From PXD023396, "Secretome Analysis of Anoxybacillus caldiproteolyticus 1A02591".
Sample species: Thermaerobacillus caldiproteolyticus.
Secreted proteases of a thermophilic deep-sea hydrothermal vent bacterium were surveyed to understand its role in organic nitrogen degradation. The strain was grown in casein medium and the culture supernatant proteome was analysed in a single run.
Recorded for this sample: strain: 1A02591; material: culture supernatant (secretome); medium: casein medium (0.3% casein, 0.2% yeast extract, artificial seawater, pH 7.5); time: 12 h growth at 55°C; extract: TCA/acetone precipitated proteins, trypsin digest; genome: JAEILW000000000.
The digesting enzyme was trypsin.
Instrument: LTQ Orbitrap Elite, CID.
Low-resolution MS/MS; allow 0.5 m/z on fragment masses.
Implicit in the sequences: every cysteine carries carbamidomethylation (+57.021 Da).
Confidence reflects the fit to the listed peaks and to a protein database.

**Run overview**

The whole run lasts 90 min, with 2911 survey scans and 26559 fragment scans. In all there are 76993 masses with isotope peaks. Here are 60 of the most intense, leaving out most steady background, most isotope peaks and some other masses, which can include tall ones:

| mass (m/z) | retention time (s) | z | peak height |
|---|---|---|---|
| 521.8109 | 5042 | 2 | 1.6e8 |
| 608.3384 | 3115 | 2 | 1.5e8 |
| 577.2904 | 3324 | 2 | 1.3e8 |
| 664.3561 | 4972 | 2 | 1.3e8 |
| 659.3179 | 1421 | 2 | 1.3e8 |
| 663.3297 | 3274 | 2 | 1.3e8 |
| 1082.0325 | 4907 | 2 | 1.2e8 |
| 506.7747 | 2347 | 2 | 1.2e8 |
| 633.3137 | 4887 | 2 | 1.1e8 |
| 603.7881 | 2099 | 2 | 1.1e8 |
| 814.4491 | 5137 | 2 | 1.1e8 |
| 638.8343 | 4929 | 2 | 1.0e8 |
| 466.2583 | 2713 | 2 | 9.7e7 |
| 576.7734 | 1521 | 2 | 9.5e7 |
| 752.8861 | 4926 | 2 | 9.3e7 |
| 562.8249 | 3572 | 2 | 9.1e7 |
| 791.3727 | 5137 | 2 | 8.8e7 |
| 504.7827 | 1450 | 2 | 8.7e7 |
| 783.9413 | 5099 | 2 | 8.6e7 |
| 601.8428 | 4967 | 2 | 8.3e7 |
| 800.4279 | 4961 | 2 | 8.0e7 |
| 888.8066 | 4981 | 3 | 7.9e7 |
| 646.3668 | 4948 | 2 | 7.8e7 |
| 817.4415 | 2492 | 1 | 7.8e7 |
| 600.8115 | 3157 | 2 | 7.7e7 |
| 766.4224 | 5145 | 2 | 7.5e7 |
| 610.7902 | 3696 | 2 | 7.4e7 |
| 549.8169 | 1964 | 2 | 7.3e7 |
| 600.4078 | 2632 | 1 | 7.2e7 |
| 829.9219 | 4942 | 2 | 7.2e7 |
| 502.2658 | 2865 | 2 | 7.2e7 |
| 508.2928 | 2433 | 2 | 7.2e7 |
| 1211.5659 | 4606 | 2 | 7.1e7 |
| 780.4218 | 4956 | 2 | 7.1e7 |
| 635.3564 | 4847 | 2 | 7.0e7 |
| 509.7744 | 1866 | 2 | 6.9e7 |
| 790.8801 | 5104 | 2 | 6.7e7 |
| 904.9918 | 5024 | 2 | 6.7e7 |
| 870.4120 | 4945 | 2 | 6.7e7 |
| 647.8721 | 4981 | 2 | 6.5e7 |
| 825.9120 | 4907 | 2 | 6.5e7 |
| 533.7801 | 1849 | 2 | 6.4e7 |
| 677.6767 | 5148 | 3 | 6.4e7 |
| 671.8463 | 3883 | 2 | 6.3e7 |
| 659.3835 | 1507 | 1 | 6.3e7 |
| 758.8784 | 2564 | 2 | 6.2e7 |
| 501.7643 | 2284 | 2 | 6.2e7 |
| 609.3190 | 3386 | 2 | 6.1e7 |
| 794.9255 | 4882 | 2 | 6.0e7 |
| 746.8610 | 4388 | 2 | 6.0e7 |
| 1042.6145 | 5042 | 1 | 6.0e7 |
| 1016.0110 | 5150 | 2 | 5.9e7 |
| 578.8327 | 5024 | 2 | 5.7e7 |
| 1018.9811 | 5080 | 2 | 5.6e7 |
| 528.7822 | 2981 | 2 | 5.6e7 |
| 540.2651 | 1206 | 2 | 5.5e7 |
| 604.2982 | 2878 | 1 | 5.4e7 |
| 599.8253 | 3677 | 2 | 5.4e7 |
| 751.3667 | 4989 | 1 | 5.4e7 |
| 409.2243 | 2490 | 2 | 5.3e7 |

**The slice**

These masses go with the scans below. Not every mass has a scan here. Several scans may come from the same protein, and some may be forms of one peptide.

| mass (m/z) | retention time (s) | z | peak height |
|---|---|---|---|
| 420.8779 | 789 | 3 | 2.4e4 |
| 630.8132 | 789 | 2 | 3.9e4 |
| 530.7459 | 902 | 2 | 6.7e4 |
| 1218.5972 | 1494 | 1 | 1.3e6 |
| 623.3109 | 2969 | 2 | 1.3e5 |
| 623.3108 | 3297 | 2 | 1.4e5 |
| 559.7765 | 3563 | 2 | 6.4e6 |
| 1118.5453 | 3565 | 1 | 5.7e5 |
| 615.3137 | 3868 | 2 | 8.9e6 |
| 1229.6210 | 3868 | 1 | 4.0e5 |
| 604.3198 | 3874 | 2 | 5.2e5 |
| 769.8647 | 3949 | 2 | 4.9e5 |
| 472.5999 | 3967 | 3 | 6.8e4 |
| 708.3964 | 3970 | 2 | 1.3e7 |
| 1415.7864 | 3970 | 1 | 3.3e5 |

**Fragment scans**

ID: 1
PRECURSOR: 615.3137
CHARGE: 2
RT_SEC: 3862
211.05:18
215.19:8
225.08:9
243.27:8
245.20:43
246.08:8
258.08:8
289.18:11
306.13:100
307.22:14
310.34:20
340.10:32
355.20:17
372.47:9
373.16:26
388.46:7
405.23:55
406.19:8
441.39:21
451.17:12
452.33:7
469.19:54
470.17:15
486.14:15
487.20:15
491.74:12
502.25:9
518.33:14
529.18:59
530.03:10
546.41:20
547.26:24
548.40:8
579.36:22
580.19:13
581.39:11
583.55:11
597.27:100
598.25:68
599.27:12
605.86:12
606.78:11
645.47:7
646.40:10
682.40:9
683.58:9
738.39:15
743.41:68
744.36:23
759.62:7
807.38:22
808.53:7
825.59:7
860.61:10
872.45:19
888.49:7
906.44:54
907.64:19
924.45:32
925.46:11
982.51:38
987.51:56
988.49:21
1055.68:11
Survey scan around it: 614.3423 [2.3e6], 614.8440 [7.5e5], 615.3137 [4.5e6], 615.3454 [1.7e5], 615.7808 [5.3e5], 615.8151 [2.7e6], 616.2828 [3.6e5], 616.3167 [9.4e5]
Top candidate: EIDEQPLVMR [good]
Fragment annotation: y2+ +MR (306.13), y3+ +V (405.23), y4+ +L (518.33), y6+ +QP (743.41), y6++ (372.47), y7+ +E (872.45), y8+ +D (987.51), b2+ +EI (243.27), b4+ +DE (487.20), b8+ (924.45), b2-H2O+ (225.08), b3-H2O+ (340.10), b4-H2O+ (469.19), b5-H2O+ (597.27), b7-H2O+ (807.38), b8-H2O+ (906.44), a2+ (215.19), y3+ isotope (406.19), b4-H2O+ isotope (470.17), y6+ isotope (744.36), b7-H2O+ isotope (808.53), b8-H2O+ isotope (907.64), b8+ isotope (925.46), y8+ isotope (988.49)

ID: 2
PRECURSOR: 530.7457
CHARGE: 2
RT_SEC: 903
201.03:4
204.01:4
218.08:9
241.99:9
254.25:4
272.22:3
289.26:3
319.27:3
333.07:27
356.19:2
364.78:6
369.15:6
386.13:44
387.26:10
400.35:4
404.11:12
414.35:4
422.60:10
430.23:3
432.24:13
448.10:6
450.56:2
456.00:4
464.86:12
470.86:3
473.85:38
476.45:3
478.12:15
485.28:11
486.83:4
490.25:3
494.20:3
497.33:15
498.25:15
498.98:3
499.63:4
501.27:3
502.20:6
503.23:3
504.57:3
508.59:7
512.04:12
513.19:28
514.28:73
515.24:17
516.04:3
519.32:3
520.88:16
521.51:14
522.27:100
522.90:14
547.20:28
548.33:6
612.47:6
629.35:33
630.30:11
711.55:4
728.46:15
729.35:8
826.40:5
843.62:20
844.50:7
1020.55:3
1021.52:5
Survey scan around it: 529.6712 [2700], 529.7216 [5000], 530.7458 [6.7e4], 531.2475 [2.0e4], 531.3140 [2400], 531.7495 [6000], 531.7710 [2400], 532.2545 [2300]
Top candidate: GCDVDKPRN [firm]
Fragment annotation: y2+ +RN (289.26), y3+ +P (386.13), y4+ +K (514.28), y5+ +D (629.35), y6+ +V (728.46), y6++ (364.78), y7+ +D (843.62), y8++ +C (502.20), b2+ +GC (218.08), b3+ +D (333.07), b4+ +V (432.24), b5+ +D (547.20), b8++ +KPR (464.86), y2-NH3+ (272.22), y3-NH3+ (369.15), y4-NH3+ (497.33), y7-NH3+ (826.40), y3+ isotope (387.26), y4+ isotope (515.24), b5+ isotope (548.33), y5+ isotope (630.30), y6+ isotope (729.35), y7+ isotope (844.50)

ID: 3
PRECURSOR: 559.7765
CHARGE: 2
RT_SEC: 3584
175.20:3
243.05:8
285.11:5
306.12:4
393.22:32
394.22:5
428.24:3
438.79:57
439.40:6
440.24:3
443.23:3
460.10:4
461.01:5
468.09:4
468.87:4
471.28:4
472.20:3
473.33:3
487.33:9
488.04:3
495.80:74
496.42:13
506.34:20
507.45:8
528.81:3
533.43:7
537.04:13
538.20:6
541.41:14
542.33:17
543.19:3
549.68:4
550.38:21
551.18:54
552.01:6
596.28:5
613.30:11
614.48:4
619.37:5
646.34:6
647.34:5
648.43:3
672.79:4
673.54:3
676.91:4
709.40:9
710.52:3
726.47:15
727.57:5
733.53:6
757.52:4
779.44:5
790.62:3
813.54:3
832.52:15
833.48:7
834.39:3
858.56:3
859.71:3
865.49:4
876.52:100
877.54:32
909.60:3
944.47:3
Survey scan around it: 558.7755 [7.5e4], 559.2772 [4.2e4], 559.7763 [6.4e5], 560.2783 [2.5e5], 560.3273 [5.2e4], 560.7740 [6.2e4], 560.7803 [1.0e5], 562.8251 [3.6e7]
Top candidate: GANPCIISMR [firm]
Fragment annotation: y1+ +R (175.20), y2+ +M (306.12), y3+ +S (393.22), y4+ +I (506.34), y5+ +I (619.37), y6+ +C (779.44), y7+ +P (876.52), y7++ (438.79), y8++ +N (495.80), b3+ +GAN (243.05), b6+ +PCI (613.30), b7+ +I (726.47), b8+ +S (813.54), b9+ +M (944.47), y7-H2O+ (858.56), b6-NH3+ (596.28), b7-NH3+ (709.40), prec-H2O++ (551.18), y3+ isotope (394.22), y4+ isotope (507.45), b6+ isotope (614.48), b7-NH3+ isotope (710.52), b7+ isotope (727.57), y7+ isotope (877.54)

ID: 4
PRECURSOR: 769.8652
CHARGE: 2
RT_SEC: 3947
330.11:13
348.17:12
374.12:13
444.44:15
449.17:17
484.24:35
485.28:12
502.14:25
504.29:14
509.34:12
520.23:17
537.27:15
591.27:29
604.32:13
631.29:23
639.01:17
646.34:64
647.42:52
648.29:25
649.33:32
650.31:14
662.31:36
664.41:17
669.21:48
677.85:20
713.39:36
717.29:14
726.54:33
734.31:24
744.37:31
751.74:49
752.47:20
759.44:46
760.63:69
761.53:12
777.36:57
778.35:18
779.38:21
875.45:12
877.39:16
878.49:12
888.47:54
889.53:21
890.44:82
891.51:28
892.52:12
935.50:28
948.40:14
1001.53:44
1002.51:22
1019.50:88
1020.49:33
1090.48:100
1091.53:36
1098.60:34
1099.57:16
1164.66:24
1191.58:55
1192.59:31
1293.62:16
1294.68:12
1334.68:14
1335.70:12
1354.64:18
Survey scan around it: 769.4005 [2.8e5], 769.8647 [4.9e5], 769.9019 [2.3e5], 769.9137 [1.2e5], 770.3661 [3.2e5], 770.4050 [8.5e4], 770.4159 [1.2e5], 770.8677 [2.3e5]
Top candidate: SPYTAELDASDIEK [firm]
Fragment annotation: y4+ (504.29), y5+ +S (591.27), y6+ +A (662.31), y7+ +D (777.36), y8+ +L (890.44), y9+ +E (1019.50), y10+ +A (1090.48), y11+ +T (1191.58), y12+ +Y (1354.64), y12++ (677.85), y13++ +P (726.54), b3+ +SPY (348.17), b4+ +T (449.17), b5+ +A (520.23), b6+ +E (649.33), b8+ +LD (877.39), b9+ +A (948.40), b3-H2O+ (330.11), b5-H2O+ (502.14), b6-H2O+ (631.29), b7-H2O+ (744.37), prec-H2O++ (760.63), b6+ isotope (650.31), y7+ isotope (778.35), y8+ isotope (891.51), y9+ isotope (1020.49), y10+ isotope (1091.53), y11+ isotope (1192.59)

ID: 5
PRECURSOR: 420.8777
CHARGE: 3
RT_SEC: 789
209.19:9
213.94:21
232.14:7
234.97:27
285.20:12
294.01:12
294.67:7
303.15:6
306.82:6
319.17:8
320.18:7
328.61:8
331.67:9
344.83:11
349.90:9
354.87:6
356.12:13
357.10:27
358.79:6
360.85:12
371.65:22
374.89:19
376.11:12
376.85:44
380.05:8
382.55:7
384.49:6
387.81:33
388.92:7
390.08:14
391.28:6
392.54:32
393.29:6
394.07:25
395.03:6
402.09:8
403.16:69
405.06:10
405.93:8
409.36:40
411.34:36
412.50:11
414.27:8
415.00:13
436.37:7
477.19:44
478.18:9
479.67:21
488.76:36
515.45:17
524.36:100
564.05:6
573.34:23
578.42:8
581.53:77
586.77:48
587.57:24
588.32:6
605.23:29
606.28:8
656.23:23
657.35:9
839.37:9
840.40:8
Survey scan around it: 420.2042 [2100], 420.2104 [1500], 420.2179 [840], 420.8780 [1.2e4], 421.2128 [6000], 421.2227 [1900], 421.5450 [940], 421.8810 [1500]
Top candidate: VNAHPHQSASGR [firm]
Fragment annotation: y2+ +GR (232.14), y3+ +S (319.17), y4+ +A (390.08), y5+ +S (477.19), y6+ +Q (605.23), y6++ (303.15), y7++ +H (371.65), y8+ +P (839.37), y9++ +H (488.76), y10++ +A (524.36), y11++ +N (581.53), y11+++ (387.81), b2+ +VN (213.94), b6+ (656.23), b6++ (328.61), b7++ +Q (392.54), b8++ +S (436.37), b4-NH3+ (405.06), b10++ or y10-H2O++ (515.45), prec-H2O+++ (415.00), y5+ isotope (478.18), y6+ isotope (606.28), b6+ isotope (657.35)

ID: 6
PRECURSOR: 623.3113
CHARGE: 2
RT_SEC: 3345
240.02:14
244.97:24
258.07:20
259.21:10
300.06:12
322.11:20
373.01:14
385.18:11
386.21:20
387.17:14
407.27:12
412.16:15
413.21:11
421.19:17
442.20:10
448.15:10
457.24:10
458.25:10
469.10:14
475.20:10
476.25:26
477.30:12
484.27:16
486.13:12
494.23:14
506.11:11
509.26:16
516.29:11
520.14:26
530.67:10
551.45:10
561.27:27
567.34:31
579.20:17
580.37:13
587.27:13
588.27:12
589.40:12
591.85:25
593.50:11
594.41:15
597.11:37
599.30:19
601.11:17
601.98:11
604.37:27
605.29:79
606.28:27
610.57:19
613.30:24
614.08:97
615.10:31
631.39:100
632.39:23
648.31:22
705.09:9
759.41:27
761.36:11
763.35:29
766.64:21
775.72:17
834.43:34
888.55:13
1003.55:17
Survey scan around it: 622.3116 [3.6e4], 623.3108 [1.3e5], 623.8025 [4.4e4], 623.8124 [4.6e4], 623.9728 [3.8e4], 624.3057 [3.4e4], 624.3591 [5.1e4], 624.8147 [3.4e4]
Compared with scan 1, the neutral mass is about 16.00 Da heavier. Shifted by that mass: that scan's y2+ to 322.11, y3+ to 421.19, y6+ to 759.41, y7+ to 888.55, y8+ to 1003.55.
Top candidate: EIDEQPLVM(+15.99)R [firm]
Fragment annotation: y2+ +M(+15.99)R (322.11), y3+ +V (421.19), y5+ +PL (631.39), y6+ +Q (759.41), y7+ +E (888.55), y8+ +D (1003.55), y4-H2O+ (516.29), b4-H2O+ (469.10), b5-H2O+ (597.11), prec-H2O++ (614.08), y5+ isotope (632.39)

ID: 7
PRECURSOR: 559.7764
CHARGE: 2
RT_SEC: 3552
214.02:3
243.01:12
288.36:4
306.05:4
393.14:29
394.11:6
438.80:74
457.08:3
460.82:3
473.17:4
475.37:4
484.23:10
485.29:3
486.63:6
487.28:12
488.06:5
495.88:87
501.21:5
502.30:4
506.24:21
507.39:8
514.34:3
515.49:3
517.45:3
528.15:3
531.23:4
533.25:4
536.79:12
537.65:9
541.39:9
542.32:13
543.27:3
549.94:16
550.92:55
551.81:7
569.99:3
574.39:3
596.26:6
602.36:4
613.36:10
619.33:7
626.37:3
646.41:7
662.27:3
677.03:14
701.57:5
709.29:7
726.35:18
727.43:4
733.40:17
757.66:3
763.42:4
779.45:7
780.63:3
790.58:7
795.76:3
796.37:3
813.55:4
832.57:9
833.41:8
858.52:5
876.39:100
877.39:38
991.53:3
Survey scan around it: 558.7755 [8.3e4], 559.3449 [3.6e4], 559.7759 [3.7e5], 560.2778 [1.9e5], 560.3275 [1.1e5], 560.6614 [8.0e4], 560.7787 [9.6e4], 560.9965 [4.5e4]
The same precursor as scan 3. Recurring here: that scan's y2+, y3+, y4+, y5+, y6+, y7+, y7++ and y8++.
Top candidate: GANPCIISMR [firm]
Fragment annotation: y2+ +MR (306.05), y3+ +S (393.14), y4+ +I (506.24), y5+ +I (619.33), y6+ +C (779.45), y7+ +P (876.39), y7++ (438.80), y8++ +N (495.88), y9++ +A (531.23), b3+ +GAN (243.01), b6+ +PCI (613.36), b7+ +I (726.35), y5-NH3+ (602.36), b6-NH3+ (596.26), b7-NH3+ (709.29), b8-NH3+ (796.37), prec-H2O++ (550.92), y3+ isotope (394.11), y4+ isotope (507.39), b7+ isotope (727.43), y6+ isotope (780.63), y7+ isotope (877.39)

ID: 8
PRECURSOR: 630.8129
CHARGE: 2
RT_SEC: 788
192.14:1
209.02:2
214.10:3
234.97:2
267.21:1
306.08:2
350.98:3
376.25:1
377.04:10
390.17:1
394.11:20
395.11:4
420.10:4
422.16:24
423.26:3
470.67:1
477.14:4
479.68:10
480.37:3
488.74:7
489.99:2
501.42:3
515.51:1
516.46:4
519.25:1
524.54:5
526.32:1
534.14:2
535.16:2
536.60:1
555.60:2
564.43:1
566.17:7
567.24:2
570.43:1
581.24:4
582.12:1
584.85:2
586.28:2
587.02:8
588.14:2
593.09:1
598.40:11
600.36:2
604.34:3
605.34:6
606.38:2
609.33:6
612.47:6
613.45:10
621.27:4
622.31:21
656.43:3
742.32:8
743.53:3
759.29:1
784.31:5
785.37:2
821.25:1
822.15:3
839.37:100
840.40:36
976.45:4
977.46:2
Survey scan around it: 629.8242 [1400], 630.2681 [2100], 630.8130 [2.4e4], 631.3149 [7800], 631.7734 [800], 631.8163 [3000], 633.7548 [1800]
Same neutral mass as scan 5, in a different charge state and at about the same time. The peaks in common include that scan's b6+, y4+, y5+, y6+, y8+, y9++ and y11++.
Top candidate: VNAHPHQSASGR [firm]
Fragment annotation: y4+ (390.17), y5+ +S (477.14), y6+ +Q (605.34), y7+ +H (742.32), y8+ +P (839.37), y9+ +H (976.45), y9++ (488.74), y11++ +NA (581.24), b4+ (422.16), b6+ +PH (656.43), b7+ +Q (784.31), y9-H2O++ (479.68), a4+ (394.11), b4+ isotope (423.26), y6+ isotope (606.38), b7+ isotope (785.37), y8+ isotope (840.40), y9+ isotope (977.46)

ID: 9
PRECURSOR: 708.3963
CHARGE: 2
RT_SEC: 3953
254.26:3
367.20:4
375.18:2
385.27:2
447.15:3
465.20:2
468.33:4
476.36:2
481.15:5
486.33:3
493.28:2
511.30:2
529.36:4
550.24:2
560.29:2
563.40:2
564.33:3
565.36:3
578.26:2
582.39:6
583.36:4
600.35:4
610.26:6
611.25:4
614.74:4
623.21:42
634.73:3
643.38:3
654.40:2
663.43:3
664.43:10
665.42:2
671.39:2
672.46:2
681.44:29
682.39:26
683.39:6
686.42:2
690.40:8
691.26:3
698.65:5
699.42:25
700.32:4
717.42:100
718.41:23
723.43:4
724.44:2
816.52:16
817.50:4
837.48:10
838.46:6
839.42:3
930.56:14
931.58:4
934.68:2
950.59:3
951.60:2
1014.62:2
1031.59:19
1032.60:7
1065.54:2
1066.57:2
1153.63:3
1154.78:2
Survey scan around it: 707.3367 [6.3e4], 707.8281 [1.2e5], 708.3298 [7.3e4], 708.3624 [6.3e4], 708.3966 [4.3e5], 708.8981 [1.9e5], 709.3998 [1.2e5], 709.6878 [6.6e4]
Top candidate: AVTITNVPGSTLSR [firm]
Fragment annotation: y3+ +LSR (375.18), y4+ +T (476.36), y5+ +S (563.40), y7+ +PG (717.42), y8+ +V (816.52), y9+ +N (930.56), y10+ +T (1031.59), y12++ +TI (623.21), b4+ (385.27), b5+ +T (486.33), b6+ +N (600.35), y10-NH3+ (1014.62), b3-H2O+ (254.26), b4-H2O+ (367.20), b5-H2O+ (468.33), b6-H2O+ (582.39), b7-H2O+ (681.44), y7+ isotope (718.41), y8+ isotope (817.50), y9+ isotope (931.58), y10+ isotope (1032.60)

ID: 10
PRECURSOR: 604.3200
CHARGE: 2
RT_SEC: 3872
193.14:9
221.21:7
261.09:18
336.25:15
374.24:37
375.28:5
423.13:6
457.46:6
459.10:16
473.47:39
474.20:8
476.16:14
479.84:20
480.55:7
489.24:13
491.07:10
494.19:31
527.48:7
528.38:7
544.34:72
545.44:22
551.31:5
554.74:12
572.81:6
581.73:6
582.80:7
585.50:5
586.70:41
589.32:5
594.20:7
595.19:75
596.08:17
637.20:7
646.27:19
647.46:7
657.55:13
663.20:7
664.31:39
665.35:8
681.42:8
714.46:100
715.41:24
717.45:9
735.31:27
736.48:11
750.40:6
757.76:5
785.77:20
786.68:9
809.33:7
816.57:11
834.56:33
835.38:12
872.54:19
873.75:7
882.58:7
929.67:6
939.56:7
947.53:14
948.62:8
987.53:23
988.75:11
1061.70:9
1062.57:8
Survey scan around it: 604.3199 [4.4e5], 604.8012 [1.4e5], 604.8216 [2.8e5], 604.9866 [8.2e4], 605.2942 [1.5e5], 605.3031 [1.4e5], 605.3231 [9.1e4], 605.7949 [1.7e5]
Top candidate: GYDSAGIAVLNK [firm]
Fragment annotation: y2+ +NK (261.09), y3+ +L (374.24), y4+ +V (473.47), y5+ +A (544.34), y6+ +I (657.55), y7+ +G (714.46), y9+ +SA (872.54), y10+ +D (987.53), b2+ +GY (221.21), b3+ +D (336.25), b4+ +S (423.13), b5+ +A (494.19), b6+ +G (551.31), b7+ +I (664.31), b8+ +A (735.31), b9+ +V (834.56), b10+ +L (947.53), b5-H2O+ (476.16), b7-H2O+ (646.27), a2+ (193.14), prec-H2O++ (595.19), y3+ isotope (375.28), y5+ isotope (545.44), b7-H2O+ isotope (647.46), b7+ isotope (665.35), y7+ isotope (715.41), b8+ isotope (736.48), b9+ isotope (835.38), b10+ isotope (948.62)

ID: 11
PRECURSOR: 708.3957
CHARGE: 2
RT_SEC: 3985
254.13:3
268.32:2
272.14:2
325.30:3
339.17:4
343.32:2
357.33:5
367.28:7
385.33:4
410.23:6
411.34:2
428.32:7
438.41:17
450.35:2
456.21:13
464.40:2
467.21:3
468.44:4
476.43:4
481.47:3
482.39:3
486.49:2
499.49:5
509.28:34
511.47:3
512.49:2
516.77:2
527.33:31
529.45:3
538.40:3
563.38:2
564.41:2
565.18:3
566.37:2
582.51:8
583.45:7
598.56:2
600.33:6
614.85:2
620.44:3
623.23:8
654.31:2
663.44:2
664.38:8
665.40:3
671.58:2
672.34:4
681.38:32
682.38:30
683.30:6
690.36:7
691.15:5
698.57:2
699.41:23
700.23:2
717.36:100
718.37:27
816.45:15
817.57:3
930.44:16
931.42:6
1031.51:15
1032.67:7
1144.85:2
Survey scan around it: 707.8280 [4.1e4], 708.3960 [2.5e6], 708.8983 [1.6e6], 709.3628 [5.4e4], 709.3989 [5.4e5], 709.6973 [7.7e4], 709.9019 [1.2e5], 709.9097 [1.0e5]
Same precursor as scan 9. Recurring here: that scan's b4+, b6+, y5+, y7+, y8+, y9+, y10+ and y12++.
Top candidate: AVTITNVPGSTLSR [firm]
Fragment annotation: y5+ (563.38), y6+ +G (620.44), y7+ +P (717.36), y8+ +V (816.45), y9+ +N (930.44), y10+ +T (1031.51), y12++ +TI (623.23), b3+ +AVT (272.14), b4+ +I (385.33), b6+ +TN (600.33), b3-H2O+ (254.13), b4-H2O+ (367.28), b7-H2O+ (681.38), y7+ isotope (718.37), y8+ isotope (817.57), y9+ isotope (931.42), y10+ isotope (1032.67)

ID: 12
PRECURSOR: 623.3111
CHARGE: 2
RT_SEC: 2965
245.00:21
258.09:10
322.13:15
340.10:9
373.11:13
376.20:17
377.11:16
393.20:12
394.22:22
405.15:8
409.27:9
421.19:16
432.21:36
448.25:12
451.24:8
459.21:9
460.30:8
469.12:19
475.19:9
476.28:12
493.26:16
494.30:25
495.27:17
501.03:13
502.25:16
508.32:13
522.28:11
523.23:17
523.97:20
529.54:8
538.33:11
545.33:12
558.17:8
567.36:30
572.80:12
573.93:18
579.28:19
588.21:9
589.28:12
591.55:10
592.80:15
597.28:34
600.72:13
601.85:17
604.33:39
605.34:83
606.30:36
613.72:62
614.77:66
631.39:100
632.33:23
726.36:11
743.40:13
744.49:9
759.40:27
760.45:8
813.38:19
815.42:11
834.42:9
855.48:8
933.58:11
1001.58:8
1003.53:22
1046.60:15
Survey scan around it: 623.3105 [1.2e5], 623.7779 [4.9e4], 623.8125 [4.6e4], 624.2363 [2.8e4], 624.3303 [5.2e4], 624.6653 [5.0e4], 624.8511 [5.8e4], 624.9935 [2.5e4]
The same precursor as scan 6, but 6 min earlier. Shared peaks include that scan's y2+, y3+, y5+, y6+ and y8+.
Top candidate: EIDEQPLVM(+15.99)R [firm]
Fragment annotation: y2+ +M(+15.99)R (322.13), y3+ +V (421.19), y5+ +PL (631.39), y6+ +Q (759.40), y8+ +DE (1003.53), b3-H2O+ (340.10), b4-H2O+ (469.12), b5-H2O+ (597.28), a4+ (459.21), prec-H2O++ (614.77), y5+ isotope (632.33), y6+ isotope (760.45)

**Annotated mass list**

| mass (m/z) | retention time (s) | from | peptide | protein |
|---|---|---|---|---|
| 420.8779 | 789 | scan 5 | VNAHPHQSASGR | glmS |
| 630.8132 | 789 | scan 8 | VNAHPHQSASGR | glmS |
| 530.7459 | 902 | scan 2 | GCDVDKPRN | glmS |
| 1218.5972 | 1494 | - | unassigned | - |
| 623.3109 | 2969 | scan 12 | EIDEQPLVM(+15.99)R | glmS |
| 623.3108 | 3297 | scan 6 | EIDEQPLVM(+15.99)R | glmS |
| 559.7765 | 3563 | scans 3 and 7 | GANPCIISMR | glmS |
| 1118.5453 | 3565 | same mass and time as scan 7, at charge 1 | GANPCIISMR | glmS |
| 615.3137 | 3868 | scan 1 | EIDEQPLVMR | glmS |
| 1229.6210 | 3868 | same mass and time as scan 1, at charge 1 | EIDEQPLVMR | glmS |
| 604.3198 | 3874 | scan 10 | GYDSAGIAVLNK | glmS |
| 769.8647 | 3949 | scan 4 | SPYTAELDASDIEK | glmS |
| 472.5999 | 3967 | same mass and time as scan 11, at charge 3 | AVTITNVPGSTLSR | glmS |
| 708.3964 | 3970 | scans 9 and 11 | AVTITNVPGSTLSR | glmS |
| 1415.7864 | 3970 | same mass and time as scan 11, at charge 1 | AVTITNVPGSTLSR | glmS |

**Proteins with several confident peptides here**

- Scans 1, 2, 3, 4, 5, 6, 7, 8, 9, 10, 11 and 12: 7 peptides of Glutamine--fructose-6-phosphate aminotransferase [isomerizing] (glmS, A0A7W0BZ12, Thermaerobacillus caldiproteolyticus). These scans cover residues 28-39, 82-93, 232-245, 255-264, 367-380, 536-545 and 584-592 of its 600 residues.